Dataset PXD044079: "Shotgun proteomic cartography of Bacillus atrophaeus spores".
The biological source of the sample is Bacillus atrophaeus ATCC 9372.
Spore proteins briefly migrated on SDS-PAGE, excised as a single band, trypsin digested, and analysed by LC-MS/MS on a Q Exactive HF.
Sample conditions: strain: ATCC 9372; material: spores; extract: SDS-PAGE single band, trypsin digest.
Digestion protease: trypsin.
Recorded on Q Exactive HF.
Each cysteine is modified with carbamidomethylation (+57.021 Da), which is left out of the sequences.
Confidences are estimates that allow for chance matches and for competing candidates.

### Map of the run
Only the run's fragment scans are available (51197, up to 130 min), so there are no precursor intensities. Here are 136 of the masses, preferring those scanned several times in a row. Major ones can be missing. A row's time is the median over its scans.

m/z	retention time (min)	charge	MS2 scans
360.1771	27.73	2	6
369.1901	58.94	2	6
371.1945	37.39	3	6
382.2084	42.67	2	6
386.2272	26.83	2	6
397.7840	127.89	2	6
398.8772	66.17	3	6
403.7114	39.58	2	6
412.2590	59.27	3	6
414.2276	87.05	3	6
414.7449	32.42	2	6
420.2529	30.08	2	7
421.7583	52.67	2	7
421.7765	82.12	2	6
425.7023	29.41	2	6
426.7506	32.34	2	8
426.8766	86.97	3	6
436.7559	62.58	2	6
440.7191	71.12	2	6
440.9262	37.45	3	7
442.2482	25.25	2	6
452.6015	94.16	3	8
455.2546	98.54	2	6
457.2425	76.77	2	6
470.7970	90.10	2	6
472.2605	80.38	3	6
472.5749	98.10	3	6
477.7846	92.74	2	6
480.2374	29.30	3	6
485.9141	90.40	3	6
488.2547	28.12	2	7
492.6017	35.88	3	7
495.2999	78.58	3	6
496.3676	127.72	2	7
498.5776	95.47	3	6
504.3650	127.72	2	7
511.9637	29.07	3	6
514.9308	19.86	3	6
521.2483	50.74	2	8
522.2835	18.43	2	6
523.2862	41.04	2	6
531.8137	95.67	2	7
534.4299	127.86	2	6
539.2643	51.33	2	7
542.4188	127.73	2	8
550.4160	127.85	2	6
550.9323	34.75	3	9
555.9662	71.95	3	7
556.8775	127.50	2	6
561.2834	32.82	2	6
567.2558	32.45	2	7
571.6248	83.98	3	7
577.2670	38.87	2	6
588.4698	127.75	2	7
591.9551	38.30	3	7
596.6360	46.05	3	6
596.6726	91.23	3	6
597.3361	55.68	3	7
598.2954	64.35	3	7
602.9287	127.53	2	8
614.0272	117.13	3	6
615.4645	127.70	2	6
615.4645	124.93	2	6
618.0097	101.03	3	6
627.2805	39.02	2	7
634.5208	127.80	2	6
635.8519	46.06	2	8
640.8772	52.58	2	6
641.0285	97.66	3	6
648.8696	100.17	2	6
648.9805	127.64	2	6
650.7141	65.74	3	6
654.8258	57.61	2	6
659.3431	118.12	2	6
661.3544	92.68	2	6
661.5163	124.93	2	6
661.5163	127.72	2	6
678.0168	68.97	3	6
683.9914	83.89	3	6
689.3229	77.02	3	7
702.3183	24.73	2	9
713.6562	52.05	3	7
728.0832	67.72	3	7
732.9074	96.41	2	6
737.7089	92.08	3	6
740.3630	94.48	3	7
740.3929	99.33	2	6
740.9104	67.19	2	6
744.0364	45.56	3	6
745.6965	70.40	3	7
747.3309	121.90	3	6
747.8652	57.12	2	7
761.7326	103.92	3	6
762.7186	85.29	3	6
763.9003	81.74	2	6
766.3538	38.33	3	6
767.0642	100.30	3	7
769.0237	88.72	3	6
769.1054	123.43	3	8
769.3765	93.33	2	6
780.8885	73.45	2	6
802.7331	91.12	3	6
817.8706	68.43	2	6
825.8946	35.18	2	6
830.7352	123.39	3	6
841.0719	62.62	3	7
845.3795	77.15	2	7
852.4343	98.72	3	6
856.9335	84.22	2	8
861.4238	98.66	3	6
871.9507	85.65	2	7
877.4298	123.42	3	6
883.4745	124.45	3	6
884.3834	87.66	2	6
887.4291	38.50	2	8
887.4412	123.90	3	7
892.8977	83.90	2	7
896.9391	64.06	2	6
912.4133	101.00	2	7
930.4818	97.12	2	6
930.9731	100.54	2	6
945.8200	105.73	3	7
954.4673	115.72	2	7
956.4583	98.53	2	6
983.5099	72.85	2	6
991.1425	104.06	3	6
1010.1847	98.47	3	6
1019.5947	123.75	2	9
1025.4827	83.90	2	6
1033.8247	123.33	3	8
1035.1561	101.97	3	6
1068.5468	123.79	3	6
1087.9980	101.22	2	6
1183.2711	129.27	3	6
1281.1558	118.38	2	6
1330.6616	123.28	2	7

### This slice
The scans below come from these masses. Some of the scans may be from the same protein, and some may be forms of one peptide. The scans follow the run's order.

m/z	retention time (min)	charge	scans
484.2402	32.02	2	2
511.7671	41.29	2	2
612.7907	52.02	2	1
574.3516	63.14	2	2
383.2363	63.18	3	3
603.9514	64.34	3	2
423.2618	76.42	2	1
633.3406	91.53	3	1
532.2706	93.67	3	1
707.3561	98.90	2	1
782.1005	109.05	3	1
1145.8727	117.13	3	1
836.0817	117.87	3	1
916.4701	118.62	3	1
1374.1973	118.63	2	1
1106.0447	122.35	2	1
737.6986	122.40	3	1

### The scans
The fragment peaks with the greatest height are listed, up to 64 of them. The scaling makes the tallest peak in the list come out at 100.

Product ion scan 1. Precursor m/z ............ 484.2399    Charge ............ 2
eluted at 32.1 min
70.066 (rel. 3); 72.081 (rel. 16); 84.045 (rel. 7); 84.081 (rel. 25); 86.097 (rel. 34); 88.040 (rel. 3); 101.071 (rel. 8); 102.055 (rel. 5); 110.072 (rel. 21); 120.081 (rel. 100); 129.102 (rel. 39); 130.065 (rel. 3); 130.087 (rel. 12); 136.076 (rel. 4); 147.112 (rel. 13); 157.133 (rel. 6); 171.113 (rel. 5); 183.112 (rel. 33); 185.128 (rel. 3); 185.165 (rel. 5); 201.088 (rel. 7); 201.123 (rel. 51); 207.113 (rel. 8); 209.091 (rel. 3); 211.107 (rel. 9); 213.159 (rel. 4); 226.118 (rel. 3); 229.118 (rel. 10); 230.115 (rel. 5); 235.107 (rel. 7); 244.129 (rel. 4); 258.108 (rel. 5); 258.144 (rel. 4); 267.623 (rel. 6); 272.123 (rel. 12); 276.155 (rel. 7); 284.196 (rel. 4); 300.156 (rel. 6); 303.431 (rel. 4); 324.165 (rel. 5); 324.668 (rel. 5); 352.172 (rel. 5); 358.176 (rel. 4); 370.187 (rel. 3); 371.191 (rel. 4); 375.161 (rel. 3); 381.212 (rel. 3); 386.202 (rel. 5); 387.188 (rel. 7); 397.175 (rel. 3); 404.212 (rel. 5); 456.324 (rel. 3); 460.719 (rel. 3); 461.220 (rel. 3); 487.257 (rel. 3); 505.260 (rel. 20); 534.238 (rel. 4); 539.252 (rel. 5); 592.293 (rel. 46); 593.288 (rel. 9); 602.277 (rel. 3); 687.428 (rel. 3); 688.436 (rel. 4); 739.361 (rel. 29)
Peak labels:
72.081 → V immonium
84.045 → E-H2O immonium
84.081 → K-NH3 immonium
101.071 → Q immonium
102.055 → a1
120.081 → F immonium
129.102 → y1-H2O
130.087 → y1-NH3
147.112 → y1
201.123 → a2
207.113 → int(FS-CO)
211.107 → b2-H2O
229.118 → b2
230.115 → int(TQ)
235.107 → int(FS)
244.129 → y4-H2O 2+
258.108 → int(QE)
258.144 → y2-H2O
276.155 → y2
358.176 → b3-H2O
370.187 → y6 2+
386.202 → y3-H2O
387.188 → y3-NH3
404.212 → y3
505.260 → y4
592.293 → y5
739.361 → y6
Interpretation: EVFSTQEK
Conf.: high, 99%
Source protein: Nitroreductase domain-containing protein (BATR1942_19600, A0ABM5M415)

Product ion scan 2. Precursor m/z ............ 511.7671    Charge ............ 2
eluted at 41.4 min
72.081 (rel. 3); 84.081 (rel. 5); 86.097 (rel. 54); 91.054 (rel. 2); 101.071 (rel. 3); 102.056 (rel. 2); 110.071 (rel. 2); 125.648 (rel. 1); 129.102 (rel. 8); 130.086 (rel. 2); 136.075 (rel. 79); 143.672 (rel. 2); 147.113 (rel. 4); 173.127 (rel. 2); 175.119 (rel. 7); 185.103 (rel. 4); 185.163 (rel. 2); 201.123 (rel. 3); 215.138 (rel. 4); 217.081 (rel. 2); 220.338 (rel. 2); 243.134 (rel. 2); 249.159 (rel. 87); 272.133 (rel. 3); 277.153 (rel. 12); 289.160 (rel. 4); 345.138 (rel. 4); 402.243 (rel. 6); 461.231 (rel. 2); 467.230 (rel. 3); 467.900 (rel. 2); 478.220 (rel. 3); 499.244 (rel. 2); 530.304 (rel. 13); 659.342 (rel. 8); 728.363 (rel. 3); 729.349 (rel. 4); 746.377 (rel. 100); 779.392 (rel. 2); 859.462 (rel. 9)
Peak labels:
86.097 → L/I immonium
101.071 → Q immonium
102.056 → E immonium
136.075 → Y immonium
173.127 → int(IS-CO)
175.119 → y1
201.123 → int(IS)
217.081 → int(SE)
249.159 → a2
272.133 → y2-NH3
277.153 → b2
289.160 → y2
345.138 → int(SEQ)
402.243 → y3
530.304 → y4
659.342 → y5
728.363 → y6-H2O
729.349 → y6-NH3
746.377 → y6
859.462 → y7
Interpretation: YISEQLNR
Conf.: high, 99%
Source protein: Nitroreductase domain-containing protein (BATR1942_19600, A0ABM5M415)

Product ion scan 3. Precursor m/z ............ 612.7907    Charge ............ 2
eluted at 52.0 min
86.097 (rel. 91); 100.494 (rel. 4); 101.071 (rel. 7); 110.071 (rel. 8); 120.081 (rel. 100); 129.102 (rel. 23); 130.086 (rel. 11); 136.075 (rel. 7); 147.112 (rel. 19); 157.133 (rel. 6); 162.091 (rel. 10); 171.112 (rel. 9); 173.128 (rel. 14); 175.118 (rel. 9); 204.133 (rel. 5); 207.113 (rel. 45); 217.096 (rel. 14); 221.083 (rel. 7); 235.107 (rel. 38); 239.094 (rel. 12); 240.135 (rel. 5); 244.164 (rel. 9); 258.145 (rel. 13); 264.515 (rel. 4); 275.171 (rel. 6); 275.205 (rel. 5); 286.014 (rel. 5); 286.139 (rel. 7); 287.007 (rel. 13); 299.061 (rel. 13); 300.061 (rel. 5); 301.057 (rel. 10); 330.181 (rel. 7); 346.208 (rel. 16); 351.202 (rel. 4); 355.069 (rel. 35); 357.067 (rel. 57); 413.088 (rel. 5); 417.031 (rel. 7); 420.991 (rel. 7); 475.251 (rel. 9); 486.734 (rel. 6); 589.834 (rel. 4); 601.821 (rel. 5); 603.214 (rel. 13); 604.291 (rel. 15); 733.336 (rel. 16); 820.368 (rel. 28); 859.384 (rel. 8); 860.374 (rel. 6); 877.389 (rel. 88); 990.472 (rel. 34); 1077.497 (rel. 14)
Peak labels:
86.097 → L/I immonium
101.071 → Q immonium
120.081 → F immonium
129.102 → y1-H2O
130.086 → y1-NH3
147.112 → y1
171.112 → int(LG)
207.113 → a2
217.096 → b2-H2O
235.107 → b2
258.145 → y2-NH3
275.171 → y2
330.181 → b3-H2O
346.208 → y3
475.251 → y4
486.734 → y9-H2O 2+
604.291 → y5
733.336 → y6
820.368 → y7
859.384 → y8-H2O
877.389 → y8
990.472 → y9
1077.497 → y10
Interpretation: FSLGSEEEAQK
Conf.: high, 99%
Source protein: Nitroreductase domain-containing protein (BATR1942_19600, A0ABM5M415)

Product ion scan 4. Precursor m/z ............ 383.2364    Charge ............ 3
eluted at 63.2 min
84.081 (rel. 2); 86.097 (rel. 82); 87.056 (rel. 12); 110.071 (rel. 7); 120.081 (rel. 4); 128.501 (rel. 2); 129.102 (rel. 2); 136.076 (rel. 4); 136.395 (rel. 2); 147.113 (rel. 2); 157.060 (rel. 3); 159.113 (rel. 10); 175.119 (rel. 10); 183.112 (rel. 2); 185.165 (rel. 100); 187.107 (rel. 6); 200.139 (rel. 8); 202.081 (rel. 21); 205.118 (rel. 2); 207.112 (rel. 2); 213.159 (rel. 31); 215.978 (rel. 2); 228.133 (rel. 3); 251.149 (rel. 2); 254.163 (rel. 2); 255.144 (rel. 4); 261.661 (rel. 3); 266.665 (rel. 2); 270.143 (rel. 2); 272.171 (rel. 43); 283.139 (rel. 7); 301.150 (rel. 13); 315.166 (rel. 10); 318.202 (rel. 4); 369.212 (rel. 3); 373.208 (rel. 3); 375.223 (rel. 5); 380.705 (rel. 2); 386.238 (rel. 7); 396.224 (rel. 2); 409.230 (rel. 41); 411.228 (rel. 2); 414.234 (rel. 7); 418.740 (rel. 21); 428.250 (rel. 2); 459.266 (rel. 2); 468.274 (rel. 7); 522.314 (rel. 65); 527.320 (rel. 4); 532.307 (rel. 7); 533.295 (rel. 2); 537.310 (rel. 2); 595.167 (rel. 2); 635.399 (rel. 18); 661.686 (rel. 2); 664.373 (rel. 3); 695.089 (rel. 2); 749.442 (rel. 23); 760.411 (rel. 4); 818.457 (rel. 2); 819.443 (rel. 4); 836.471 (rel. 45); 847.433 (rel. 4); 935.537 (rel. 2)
Peak labels:
86.097 → L/I immonium
87.056 → N immonium
110.071 → H immonium
159.113 → int(VS-CO)
175.119 → y1
185.165 → a2
187.107 → int(VS)
200.139 → int(NI-CO)
202.081 → int(SN)
205.118 → y3 2+
213.159 → b2
228.133 → int(NI)
251.149 → int(LH)
254.163 → y2-H2O
255.144 → y2-NH3
261.661 → y4 2+
272.171 → y2
283.139 → int(VSN-H2O)
301.150 → int(VSN)
315.166 → int(SNI)
318.202 → y5 2+
375.223 → y6 2+
409.230 → y3
414.234 → int(LVSN)
418.740 → y7 2+
428.250 → int(SNIL)
459.266 → y8-H2O 2+
468.274 → y8 2+
522.314 → y4
635.399 → y5
749.442 → y6
818.457 → y7-H2O
819.443 → y7-NH3
836.471 → y7
935.537 → y8
Interpretation: VLVSNILHPR
Conf.: high, 99%
Source protein: Nitroreductase domain-containing protein (BATR1942_19600, A0ABM5M415)

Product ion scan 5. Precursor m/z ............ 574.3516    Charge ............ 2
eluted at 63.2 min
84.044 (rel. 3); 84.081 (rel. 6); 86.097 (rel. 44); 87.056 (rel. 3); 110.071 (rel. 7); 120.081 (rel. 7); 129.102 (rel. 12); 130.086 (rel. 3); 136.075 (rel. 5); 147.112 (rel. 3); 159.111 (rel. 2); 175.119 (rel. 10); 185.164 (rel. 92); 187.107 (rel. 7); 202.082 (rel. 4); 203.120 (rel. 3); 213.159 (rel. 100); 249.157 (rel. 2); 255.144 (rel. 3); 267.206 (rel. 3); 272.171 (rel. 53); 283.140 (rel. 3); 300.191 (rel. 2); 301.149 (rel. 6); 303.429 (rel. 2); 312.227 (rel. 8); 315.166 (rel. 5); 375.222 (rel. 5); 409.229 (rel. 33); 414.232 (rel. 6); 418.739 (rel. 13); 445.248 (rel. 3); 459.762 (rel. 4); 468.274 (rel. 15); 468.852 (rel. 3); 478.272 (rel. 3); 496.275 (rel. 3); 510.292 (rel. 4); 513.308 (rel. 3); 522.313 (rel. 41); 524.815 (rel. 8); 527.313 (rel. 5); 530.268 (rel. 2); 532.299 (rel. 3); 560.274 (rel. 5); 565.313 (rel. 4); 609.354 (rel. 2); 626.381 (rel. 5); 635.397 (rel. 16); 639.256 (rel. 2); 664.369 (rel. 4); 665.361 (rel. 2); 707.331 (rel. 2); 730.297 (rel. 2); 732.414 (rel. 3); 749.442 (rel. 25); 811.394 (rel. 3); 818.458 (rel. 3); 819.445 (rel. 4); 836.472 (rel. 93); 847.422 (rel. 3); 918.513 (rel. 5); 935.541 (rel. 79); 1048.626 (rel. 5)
Same neutral mass as scan 4, at another charge and at about the same time. The peaks in common include that scan's y4, y5, y6, y6 2+, y7, y7 2+, y8 and y8 2+.
Peak labels:
86.097 → L/I immonium
87.056 → N immonium
110.071 → H immonium
159.111 → int(VS-CO)
175.119 → y1
185.164 → a2
187.107 → int(VS)
202.082 → int(SN)
213.159 → b2
255.144 → y2-NH3
272.171 → y2
283.140 → int(VSN-H2O)
300.191 → int(LVS)
301.149 → int(VSN)
312.227 → b3
315.166 → int(SNI)
375.222 → y6 2+
409.229 → y3
414.232 → int(LVSN)
418.739 → y7 2+
459.762 → y8-NH3 2+
468.274 → y8 2+
478.272 → int(NILH)
496.275 → b5-NH3
522.313 → y4
524.815 → y9 2+
609.354 → b6-NH3
626.381 → b6
635.397 → y5
732.414 → y6-NH3
749.442 → y6
818.458 → y7-H2O
819.445 → y7-NH3
836.472 → y7
918.513 → y8-NH3
935.541 → y8
1048.626 → y9
Interpretation: VLVSNILHPR
Conf.: high, 99%
Source protein: Nitroreductase domain-containing protein (BATR1942_19600, A0ABM5M415)

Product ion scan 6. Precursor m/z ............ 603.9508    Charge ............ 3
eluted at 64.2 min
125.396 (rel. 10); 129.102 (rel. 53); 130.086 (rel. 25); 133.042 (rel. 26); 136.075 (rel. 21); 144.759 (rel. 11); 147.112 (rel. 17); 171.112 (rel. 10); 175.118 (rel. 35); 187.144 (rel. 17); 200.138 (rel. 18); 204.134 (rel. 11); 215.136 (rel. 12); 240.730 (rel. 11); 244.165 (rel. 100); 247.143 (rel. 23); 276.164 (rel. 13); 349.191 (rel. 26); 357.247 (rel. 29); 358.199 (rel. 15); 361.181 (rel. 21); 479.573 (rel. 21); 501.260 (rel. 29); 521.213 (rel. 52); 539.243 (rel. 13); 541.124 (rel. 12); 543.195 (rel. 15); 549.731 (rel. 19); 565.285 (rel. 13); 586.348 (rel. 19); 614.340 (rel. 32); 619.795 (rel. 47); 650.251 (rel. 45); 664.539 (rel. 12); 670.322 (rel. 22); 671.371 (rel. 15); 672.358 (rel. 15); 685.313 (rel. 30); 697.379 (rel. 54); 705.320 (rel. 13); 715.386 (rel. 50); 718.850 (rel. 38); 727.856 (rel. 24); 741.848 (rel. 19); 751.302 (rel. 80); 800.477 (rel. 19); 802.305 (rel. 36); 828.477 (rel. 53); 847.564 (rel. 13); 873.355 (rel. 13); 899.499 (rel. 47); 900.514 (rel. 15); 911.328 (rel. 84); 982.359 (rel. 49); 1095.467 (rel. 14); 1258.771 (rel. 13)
Peak labels:
133.042 → C(cam) immonium
175.118 → y1
187.144 → int(IT-CO)
215.136 → int(IT)
349.191 → b6-H2O 2+
358.199 → b6 2+
361.181 → y3
501.260 → b4
521.213 → y4
586.348 → a5
614.340 → b5
650.251 → y5
697.379 → b6-H2O
715.386 → b6
751.302 → y6
800.477 → a7
828.477 → b7
899.499 → b8
911.328 → y7
982.359 → y8
1095.467 → y9
Interpretation: MRVNITLACTECGER
Conf.: high, 99%
Source protein: Large ribosomal subunit protein bL33 (rpmG, A0ABM5LZ52)

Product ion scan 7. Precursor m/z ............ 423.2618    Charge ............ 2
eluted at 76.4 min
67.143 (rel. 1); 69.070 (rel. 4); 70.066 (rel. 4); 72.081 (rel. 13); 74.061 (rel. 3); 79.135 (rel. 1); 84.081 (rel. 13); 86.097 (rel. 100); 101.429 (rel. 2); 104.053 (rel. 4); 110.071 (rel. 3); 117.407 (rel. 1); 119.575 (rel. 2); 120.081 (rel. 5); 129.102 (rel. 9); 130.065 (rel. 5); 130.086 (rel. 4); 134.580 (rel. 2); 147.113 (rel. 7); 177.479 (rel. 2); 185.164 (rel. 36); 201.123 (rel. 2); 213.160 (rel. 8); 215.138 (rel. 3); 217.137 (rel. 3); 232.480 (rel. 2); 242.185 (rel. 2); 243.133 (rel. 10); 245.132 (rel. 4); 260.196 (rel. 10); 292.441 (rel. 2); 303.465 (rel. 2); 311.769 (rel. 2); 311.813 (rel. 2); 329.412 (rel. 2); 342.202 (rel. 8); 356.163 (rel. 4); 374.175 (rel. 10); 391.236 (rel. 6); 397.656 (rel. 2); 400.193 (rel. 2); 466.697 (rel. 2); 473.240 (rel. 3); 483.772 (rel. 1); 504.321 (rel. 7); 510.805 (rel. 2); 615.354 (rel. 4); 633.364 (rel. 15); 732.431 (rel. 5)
Peak labels:
72.081 → V immonium
84.081 → K-NH3 immonium
86.097 → L/I immonium
104.053 → M immonium
129.102 → y1-H2O
130.086 → y1-NH3
147.113 → y1
185.164 → a2
213.160 → b2
215.138 → int(EL-CO)
217.137 → int(LM-CO)
242.185 → y2-H2O
243.133 → int(EL)
245.132 → int(LM)
260.196 → y2
342.202 → b3
356.163 → int(ELM-H2O)
374.175 → int(ELM)
391.236 → y3
473.240 → int(VELM)
504.321 → y4
615.354 → y5-H2O
633.364 → y5
732.431 → y6
Interpretation: IVELMIK
Conf.: high, 99%
Source protein: Nitroreductase domain-containing protein (BATR1942_19600, A0ABM5M415)

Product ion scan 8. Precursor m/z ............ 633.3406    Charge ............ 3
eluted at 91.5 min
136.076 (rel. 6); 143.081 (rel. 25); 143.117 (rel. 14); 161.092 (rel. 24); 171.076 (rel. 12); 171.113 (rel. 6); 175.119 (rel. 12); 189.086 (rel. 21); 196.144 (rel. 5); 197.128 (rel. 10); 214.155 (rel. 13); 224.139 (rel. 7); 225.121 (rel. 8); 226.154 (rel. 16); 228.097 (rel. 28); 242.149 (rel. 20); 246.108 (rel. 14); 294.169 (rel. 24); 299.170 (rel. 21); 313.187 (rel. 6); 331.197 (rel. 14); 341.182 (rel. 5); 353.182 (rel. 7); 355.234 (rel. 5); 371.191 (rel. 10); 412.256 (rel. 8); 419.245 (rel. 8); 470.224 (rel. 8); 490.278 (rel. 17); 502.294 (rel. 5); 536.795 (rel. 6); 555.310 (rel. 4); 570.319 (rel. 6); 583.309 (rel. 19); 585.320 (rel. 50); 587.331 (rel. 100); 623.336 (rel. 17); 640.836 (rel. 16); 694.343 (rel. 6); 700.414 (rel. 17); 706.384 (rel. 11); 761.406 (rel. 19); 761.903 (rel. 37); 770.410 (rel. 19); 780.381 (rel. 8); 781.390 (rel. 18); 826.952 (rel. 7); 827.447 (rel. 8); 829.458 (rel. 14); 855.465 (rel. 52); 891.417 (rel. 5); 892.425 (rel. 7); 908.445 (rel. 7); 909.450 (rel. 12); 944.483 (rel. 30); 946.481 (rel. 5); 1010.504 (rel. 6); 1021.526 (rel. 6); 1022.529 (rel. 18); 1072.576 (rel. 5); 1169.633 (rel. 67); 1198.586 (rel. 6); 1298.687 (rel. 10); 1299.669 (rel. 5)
Peak labels:
143.117 → int(GI-CO)
161.092 → a2
171.076 → b2-H2O
171.113 → int(GI)
175.119 → y1
189.086 → b2
226.154 → int(PK)
228.097 → b3-H2O
246.108 → b3
294.169 → y5 2+
299.170 → int(GIQ)
341.182 → b4-H2O
353.182 → int(QLE-H2O)
371.191 → int(QLE)
412.256 → int(GIQL)
419.245 → y3
470.224 → b5-NH3
490.278 → y4
536.795 → y9 2+
583.309 → b6-NH3
585.320 → y10 2+
587.331 → y5
640.836 → y11-H2O 2+
700.414 → y6
706.384 → y12 2+
761.406 → y13-H2O 2+
761.903 → y13-NH3 2+
770.410 → y13 2+
826.952 → y14 2+
827.447 → y14 2+ isotope
829.458 → y7
855.465 → y15 2+
944.483 → y8
1072.576 → y9
1169.633 → y10
1198.586 → b11
Interpretation: STGIQLEPKDELPAMIR
Conf.: high, 99%
Source protein: Nitroreductase domain-containing protein (BATR1942_19600, A0ABM5M415)
Probable co-eluting peptide: QLLQYDDVLR, charge 2, m/z 631.84; its peaks: b2 242.149, b3 355.234, y4 502.294, y6 780.381, y7 908.445, y8 1021.526

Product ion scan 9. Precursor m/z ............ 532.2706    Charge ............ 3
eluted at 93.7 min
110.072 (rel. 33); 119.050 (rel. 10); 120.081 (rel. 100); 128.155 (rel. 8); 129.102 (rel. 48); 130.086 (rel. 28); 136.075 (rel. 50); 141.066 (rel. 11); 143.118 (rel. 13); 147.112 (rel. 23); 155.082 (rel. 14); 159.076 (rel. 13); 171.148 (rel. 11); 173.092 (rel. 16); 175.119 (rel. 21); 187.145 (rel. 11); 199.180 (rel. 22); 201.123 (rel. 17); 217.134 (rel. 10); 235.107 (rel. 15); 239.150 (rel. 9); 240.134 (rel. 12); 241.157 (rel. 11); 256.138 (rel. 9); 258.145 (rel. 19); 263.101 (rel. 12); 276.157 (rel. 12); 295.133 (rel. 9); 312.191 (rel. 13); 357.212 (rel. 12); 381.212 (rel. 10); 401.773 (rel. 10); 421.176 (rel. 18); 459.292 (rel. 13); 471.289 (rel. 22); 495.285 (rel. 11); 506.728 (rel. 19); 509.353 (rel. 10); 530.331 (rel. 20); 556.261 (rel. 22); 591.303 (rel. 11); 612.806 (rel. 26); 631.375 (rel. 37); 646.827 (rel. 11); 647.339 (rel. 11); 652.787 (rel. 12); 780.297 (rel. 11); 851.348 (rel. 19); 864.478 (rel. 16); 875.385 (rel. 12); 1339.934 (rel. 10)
Peak labels: none
Interpretation: unknown

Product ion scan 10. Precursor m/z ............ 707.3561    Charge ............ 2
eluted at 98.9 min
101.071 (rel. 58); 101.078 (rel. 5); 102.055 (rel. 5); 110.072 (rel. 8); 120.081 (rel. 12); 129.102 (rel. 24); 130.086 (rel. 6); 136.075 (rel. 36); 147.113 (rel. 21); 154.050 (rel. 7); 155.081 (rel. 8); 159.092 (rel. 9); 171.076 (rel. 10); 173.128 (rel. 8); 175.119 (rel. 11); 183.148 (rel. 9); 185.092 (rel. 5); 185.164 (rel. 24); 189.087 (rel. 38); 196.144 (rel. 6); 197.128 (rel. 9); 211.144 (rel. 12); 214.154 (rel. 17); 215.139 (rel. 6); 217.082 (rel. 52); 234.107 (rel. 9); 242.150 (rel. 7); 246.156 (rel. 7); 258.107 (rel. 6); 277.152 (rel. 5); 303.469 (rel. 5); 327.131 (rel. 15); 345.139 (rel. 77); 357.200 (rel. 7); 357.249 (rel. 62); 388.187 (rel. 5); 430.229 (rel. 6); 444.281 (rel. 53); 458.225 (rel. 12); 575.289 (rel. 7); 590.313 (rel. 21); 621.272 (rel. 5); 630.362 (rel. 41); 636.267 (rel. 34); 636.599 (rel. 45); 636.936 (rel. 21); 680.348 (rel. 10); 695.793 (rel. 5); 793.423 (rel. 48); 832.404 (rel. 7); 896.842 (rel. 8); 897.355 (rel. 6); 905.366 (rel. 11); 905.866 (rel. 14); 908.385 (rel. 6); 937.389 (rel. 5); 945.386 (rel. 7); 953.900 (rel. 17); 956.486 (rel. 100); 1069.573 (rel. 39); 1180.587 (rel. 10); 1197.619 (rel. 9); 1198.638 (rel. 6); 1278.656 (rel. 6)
Peak labels:
101.071 → Q immonium
102.055 → E immonium
129.102 → y1-H2O
130.086 → y1-NH3
136.075 → Y immonium
147.113 → y1
159.092 → W immonium
183.148 → int(PI-CO)
185.092 → int(SP)
189.087 → a2
211.144 → int(PI)
214.154 → int(QI-CO)
217.082 → b2
242.150 → int(QI)
258.107 → int(EQ)
277.152 → int(IY)
327.131 → b3-H2O
345.139 → b3
357.249 → y3
430.229 → a4
444.281 → y4
458.225 → b4
590.313 → y9-H2O 2+
630.362 → y5
793.423 → y6
956.486 → y7
1069.573 → y8
1197.619 → y9
Interpretation: SEQIYYWSPIK
Conf.: high, 99%
Source protein: Nitroreductase domain-containing protein (BATR1942_19600, A0ABM5M415)

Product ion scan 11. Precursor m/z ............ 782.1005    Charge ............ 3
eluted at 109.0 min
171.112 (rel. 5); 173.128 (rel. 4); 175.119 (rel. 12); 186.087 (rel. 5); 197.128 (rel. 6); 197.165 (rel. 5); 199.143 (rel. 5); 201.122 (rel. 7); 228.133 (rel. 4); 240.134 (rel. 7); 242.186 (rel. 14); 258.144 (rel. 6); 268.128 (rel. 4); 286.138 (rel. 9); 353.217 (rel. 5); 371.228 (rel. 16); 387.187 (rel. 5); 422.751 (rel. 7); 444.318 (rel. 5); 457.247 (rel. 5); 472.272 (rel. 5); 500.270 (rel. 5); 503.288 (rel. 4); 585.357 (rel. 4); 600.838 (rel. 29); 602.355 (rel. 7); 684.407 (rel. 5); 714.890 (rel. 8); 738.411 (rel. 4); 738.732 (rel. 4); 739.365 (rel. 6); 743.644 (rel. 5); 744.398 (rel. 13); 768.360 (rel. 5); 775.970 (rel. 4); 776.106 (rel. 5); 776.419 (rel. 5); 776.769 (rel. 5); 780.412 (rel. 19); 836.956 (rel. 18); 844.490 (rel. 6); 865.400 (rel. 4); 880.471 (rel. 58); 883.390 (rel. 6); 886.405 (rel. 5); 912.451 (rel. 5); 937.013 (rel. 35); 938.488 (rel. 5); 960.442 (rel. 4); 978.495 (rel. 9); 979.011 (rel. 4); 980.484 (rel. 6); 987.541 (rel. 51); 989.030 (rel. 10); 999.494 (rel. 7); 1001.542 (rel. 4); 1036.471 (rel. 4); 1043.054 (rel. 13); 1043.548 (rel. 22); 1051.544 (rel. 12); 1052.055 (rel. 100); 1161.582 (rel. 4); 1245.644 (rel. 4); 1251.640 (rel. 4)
Peak labels:
171.112 → int(LG)
173.128 → int(LS-CO)
175.119 → y1
201.122 → int(LS)
240.134 → int(KE-H2O)
242.186 → b2
258.144 → int(KE)
286.138 → int(LGD)
353.217 → b3-H2O
371.228 → b3
422.751 → y7 2+
472.272 → b4
500.270 → y9-NH3 2+
585.357 → b5
600.838 → y11 2+
714.890 → y13 2+
776.106 → parent-H2O 3+
776.419 → parent-NH3 3+
780.412 → y14 2+
836.956 → y15 2+
844.490 → y7
880.471 → y16 2+
937.013 → y17 2+
979.011 → y18-NH3 2+
987.541 → y18 2+
1043.054 → y19-H2O 2+
1043.548 → y19-NH3 2+
1052.055 → y19 2+
Interpretation: LKETLSLMLDALGDREIAVTR
Conf.: high, 99%
Source protein: Ribosomal RNA small subunit methyltransferase I (rsmI, A0ABM5M381)

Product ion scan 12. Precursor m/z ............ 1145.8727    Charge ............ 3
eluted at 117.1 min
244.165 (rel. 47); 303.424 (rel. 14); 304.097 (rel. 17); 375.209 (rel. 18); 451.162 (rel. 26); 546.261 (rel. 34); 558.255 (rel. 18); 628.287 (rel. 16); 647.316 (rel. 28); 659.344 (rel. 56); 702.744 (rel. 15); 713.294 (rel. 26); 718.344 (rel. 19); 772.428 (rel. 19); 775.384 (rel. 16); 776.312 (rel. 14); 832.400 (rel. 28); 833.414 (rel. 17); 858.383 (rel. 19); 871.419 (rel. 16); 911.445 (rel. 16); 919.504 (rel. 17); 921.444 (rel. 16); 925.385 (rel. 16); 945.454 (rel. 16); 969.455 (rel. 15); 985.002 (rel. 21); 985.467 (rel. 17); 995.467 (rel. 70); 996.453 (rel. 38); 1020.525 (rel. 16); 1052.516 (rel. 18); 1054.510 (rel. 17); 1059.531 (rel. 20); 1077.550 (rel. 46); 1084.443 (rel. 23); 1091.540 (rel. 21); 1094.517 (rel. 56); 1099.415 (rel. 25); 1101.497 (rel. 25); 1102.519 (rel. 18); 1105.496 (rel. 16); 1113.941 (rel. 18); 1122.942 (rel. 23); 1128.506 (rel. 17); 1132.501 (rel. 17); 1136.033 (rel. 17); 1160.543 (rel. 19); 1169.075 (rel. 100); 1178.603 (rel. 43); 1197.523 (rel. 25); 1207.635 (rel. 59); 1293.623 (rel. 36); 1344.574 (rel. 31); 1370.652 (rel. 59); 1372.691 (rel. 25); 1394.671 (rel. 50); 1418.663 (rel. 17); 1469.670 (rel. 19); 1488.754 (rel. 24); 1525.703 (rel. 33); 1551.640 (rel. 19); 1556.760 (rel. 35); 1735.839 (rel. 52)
Peak labels:
244.165 → y2
375.209 → y3
451.162 → b4-H2O
647.316 → y6
713.294 → b6
718.344 → y7
832.400 → y8
995.467 → y9
1084.443 → b9
1094.517 → y10
1105.496 → b19-H2O 2+
1197.523 → b10
1207.635 → y11
1344.574 → b11
1370.652 → y12
1394.671 → b24 2+
1556.760 → y14
Interpretation: SDHEMINQELFTQSAFSVYLVYNANASMPK as its M+1 isotope
Conf.: fairly high, 90%
Source protein: Nitroreductase domain-containing protein (BATR1942_19600, A0ABM5M415)

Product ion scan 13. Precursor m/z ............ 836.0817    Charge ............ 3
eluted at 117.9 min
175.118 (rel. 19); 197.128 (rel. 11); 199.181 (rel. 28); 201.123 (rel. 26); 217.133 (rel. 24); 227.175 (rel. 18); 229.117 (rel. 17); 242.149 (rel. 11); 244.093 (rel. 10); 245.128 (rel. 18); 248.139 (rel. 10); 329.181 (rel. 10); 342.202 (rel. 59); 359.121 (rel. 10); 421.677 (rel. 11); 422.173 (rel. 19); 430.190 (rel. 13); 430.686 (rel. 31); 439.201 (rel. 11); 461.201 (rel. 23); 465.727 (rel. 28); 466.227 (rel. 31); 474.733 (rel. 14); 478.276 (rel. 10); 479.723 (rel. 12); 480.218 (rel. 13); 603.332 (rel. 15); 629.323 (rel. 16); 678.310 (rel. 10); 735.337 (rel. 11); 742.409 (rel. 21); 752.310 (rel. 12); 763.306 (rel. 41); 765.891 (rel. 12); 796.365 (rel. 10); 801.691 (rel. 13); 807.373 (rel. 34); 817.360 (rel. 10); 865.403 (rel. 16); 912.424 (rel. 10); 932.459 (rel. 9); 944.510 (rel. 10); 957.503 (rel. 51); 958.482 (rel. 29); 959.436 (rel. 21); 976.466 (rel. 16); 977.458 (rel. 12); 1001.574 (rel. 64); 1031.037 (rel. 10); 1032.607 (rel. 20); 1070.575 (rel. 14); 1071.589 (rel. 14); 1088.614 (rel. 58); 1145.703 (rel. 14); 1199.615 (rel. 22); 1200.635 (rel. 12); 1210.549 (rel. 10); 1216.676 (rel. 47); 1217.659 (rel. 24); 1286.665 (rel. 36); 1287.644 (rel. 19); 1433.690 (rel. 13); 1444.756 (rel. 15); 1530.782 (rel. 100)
Peak labels:
248.139 → a2
329.181 → int(ISQ)
430.190 → b7-H2O 2+
430.686 → b7-NH3 2+
439.201 → b7 2+
461.201 → int(PFSE)
479.723 → b8-H2O 2+
480.218 → b8-NH3 2+
629.323 → y5
742.409 → y6
763.306 → b6-NH3
765.891 → y13 2+
957.503 → y8
959.436 → b8-NH3
976.466 → b8
1070.575 → y9
1199.615 → y10
1286.665 → y11
1530.782 → y13
Interpretation: QFDM[+15.9949]KNPVPFSEISQLFSTFK
Conf.: fairly high, 90%
Source protein: Nitroreductase domain-containing protein (BATR1942_19600, A0ABM5M415)

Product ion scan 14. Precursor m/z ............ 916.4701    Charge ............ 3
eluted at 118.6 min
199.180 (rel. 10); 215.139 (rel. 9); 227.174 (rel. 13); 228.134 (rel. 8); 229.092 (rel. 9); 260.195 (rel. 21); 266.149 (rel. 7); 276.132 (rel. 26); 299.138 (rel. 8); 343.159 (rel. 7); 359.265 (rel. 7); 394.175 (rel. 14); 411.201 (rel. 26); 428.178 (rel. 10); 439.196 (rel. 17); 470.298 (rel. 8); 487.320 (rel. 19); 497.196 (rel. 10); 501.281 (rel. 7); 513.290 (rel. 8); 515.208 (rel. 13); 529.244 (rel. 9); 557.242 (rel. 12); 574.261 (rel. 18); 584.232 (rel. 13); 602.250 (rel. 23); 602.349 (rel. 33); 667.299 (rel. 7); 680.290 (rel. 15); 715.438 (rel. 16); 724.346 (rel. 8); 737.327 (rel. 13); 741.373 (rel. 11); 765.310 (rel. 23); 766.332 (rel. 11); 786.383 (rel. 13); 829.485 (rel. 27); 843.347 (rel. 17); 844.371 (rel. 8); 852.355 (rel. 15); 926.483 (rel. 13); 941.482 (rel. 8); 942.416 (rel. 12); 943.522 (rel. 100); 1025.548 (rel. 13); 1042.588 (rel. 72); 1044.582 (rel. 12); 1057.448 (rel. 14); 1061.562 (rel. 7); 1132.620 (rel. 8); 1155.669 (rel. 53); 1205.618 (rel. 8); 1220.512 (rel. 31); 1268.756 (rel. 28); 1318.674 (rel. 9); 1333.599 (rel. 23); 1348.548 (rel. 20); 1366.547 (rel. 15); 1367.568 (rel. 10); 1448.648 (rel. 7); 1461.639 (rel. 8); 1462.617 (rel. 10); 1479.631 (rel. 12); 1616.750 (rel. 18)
Peak labels:
199.180 → int(LL-CO)
227.174 → int(LL)
228.134 → int(NI)
229.092 → int(NN)
260.195 → y2
276.132 → b3
343.159 → int(NID)
359.265 → y3
411.201 → a4
428.178 → int(PSEN)
439.196 → b4
470.298 → y4-NH3
487.320 → y4
513.290 → y9-NH3 2+
515.208 → int(PSENS)
574.261 → a5
602.250 → b5
602.349 → y5
715.438 → y6
737.327 → a6
765.310 → b6
829.485 → y7
852.355 → b7
926.483 → y8-NH3
943.522 → y8
1025.548 → y9-NH3
1042.588 → y9
1155.669 → y10
1268.756 → y11
1348.548 → b12-H2O
1366.547 → b12
1461.639 → b13-H2O
1462.617 → b13-NH3
1479.631 → b13
Interpretation: AGFYYYSPSENSLLLVNNIDQVIK
Conf.: high, 99%
Source protein: Nitroreductase domain-containing protein (BATR1942_19600, A0ABM5M415)

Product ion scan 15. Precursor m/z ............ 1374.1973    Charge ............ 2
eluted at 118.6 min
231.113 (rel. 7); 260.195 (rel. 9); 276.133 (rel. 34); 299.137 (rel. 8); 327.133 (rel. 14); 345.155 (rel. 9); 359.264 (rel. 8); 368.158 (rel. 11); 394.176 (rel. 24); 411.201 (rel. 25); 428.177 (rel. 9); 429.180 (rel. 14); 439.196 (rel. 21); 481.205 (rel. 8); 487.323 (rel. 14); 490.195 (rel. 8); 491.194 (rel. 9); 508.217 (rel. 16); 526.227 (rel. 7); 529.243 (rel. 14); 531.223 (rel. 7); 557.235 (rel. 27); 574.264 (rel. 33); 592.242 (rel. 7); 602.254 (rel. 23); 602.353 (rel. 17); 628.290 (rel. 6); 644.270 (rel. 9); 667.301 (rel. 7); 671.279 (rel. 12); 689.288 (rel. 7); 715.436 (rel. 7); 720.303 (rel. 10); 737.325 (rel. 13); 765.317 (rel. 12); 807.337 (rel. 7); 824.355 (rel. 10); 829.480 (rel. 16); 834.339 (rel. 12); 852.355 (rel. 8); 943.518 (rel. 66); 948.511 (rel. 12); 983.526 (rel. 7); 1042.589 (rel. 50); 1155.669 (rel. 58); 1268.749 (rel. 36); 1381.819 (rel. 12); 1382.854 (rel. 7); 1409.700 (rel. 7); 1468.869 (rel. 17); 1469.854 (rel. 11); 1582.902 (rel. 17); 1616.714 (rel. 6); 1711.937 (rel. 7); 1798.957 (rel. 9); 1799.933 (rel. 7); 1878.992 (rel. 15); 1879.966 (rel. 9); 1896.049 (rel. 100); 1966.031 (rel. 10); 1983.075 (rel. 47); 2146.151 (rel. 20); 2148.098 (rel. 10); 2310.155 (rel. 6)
Same neutral mass as scan 14, at another charge and at about the same time. Recurring here: that scan's y4, y5, y6, y7, y8, y9, y10 and y11.
Peak labels:
260.195 → y2
276.133 → b3
299.137 → int(YY-CO)
327.133 → int(YY)
359.264 → y3
368.158 → int(GFY)
411.201 → a4
428.177 → int(PSEN)
439.196 → b4
487.323 → y4
490.195 → int(YYY)
531.223 → int(GFYY)
574.264 → a5
602.254 → b5
602.353 → y5
628.290 → int(PSENSL)
715.436 → y6
737.325 → a6
765.317 → b6
824.355 → a7
829.480 → y7
834.339 → b7-H2O
852.355 → b7
943.518 → y8
948.511 → y17 2+
983.526 → y18-NH3 2+
1042.589 → y9
1155.669 → y10
1268.749 → y11
1381.819 → y12
1468.869 → y13
1582.902 → y14
1711.937 → y15
1798.957 → y16
1878.992 → y17-NH3
1896.049 → y17
1966.031 → y18-NH3
1983.075 → y18
2146.151 → y19
Interpretation: AGFYYYSPSENSLLLVNNIDQVIK
Conf.: high, 99%
Source protein: Nitroreductase domain-containing protein (BATR1942_19600, A0ABM5M415)

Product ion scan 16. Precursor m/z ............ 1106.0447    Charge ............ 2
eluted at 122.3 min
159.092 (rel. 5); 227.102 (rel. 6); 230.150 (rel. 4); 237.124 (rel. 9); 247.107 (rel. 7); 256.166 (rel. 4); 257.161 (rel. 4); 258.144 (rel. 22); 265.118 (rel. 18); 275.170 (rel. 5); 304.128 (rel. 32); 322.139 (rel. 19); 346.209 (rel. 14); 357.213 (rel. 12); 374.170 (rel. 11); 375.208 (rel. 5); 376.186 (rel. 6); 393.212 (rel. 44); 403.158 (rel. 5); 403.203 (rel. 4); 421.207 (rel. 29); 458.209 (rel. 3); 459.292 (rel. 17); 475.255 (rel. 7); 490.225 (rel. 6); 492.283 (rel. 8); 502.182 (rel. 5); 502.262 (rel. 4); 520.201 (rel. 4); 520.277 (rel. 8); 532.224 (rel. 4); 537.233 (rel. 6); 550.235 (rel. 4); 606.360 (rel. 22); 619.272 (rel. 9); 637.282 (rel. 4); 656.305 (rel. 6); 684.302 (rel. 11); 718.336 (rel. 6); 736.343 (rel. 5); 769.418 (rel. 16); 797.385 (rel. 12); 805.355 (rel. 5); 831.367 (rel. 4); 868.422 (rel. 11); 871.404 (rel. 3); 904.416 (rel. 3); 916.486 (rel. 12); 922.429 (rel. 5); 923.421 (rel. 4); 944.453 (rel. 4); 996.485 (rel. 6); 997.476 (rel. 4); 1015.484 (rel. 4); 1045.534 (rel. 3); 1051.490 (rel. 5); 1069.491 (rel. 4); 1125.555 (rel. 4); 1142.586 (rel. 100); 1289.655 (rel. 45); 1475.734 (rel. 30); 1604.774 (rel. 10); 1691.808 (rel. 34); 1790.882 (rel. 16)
Peak labels:
159.092 → W immonium
227.102 → int(PE)
237.124 → a2
247.107 → b2-H2O
256.166 → int(GVV)
257.161 → y2-H2O
258.144 → y2-NH3
265.118 → b2
275.170 → y2
304.128 → b3-H2O
322.139 → b3
346.209 → y3
357.213 → int(TGVV)
374.170 → int(FPE)
393.212 → a4
403.158 → int(SEW)
421.207 → b4
458.209 → int(FYF)
459.292 → y4
492.283 → a5
502.262 → b5-H2O
520.277 → b5
537.233 → int(PEFY)
606.360 → y5
684.302 → int(PEFYF)
718.336 → b7-H2O
736.343 → b7
769.418 → y6
797.385 → int(PEFYFL)
904.416 → b8-H2O
916.486 → y7
922.429 → b8
1045.534 → y8
1051.490 → b9-H2O
1069.491 → b9
1125.555 → y9-NH3
1142.586 → y9
1289.655 → y10
1475.734 → y11
1604.774 → y12
1691.808 → y13
1790.882 → y14
Interpretation: YTGVVSEWFPEFYFLAQK
Conf.: high, 99%
Source protein: Nitroreductase domain-containing protein (BATR1942_19600, A0ABM5M415)

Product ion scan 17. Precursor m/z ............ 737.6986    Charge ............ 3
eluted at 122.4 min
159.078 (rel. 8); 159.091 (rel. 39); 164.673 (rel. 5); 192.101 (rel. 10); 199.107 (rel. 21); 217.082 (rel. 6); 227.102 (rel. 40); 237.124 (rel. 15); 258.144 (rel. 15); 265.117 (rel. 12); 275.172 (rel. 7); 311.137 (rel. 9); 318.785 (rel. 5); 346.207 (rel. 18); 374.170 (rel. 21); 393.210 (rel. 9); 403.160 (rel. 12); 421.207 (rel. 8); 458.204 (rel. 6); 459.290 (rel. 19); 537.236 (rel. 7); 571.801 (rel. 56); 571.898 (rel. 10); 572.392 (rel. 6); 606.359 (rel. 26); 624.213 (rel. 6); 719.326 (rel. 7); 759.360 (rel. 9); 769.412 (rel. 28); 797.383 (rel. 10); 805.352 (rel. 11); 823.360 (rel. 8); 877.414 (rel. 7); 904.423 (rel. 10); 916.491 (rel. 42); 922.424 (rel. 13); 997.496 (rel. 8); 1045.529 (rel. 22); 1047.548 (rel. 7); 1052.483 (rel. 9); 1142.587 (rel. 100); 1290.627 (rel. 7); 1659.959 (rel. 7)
The same neutral mass as scan 16, at another charge and at about the same time. Shared peaks include scan 16's y2, y3, y4, y5, y6, y7, y8 and y9.
Peak labels:
159.091 → W immonium
199.107 → int(PE-CO)
217.082 → int(SE)
227.102 → int(PE)
237.124 → a2
258.144 → y2-NH3
265.117 → b2
275.172 → y2
311.137 → int(FY)
346.207 → y3
374.170 → int(FPE)
393.210 → a4
403.160 → int(SEW)
421.207 → b4
458.204 → int(FYF)
459.290 → y4
537.236 → int(PEFY)
571.801 → y9 2+
606.359 → y5
769.412 → y6
797.383 → int(PEFYFL)
904.423 → b8-H2O
916.491 → y7
922.424 → b8
1045.529 → y8
1142.587 → y9
Interpretation: YTGVVSEWFPEFYFLAQK
Conf.: high, 99%
Source protein: Nitroreductase domain-containing protein (BATR1942_19600, A0ABM5M415)

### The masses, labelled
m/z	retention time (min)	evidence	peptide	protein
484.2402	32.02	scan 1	EVFSTQEK	Nitroreductase domain-containing protein (A0ABM5M415)
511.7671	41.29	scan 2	YISEQLNR	Nitroreductase domain-containing protein (A0ABM5M415)
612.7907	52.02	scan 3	FSLGSEEEAQK	Nitroreductase domain-containing protein (A0ABM5M415)
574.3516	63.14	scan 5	VLVSNILHPR	Nitroreductase domain-containing protein (A0ABM5M415)
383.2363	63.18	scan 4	VLVSNILHPR	Nitroreductase domain-containing protein (A0ABM5M415)
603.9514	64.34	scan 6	MRVNITLACTECGER	rpmG
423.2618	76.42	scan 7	IVELMIK	Nitroreductase domain-containing protein (A0ABM5M415)
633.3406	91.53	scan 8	STGIQLEPKDELPAMIR	Nitroreductase domain-containing protein (A0ABM5M415)
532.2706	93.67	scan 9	unlabelled	-
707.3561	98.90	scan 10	SEQIYYWSPIK	Nitroreductase domain-containing protein (A0ABM5M415)
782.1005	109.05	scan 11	LKETLSLMLDALGDREIAVTR	rsmI
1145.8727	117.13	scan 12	SDHEMINQELFTQSAFSVYLVYNANASMPK as its M+1 isotope	Nitroreductase domain-containing protein (A0ABM5M415)
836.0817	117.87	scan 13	QFDM[+15.9949]KNPVPFSEISQLFSTFK	Nitroreductase domain-containing protein (A0ABM5M415)
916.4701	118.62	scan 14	AGFYYYSPSENSLLLVNNIDQVIK	Nitroreductase domain-containing protein (A0ABM5M415)
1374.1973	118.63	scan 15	AGFYYYSPSENSLLLVNNIDQVIK	Nitroreductase domain-containing protein (A0ABM5M415)
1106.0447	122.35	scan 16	YTGVVSEWFPEFYFLAQK	Nitroreductase domain-containing protein (A0ABM5M415)
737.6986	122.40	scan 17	YTGVVSEWFPEFYFLAQK	Nitroreductase domain-containing protein (A0ABM5M415)

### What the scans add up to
- Scans 1, 2, 3, 4, 5, 7, 8, 10, 12, 13, 14, 15, 16 and 17: 11 peptides of Nitroreductase domain-containing protein (BATR1942_19600, A0ABM5M415). These scans cover residues 2-12, 28-45, 56-73, 76-93, 113-120, 127-143, 150-170 and 206-259 of its 325 residues.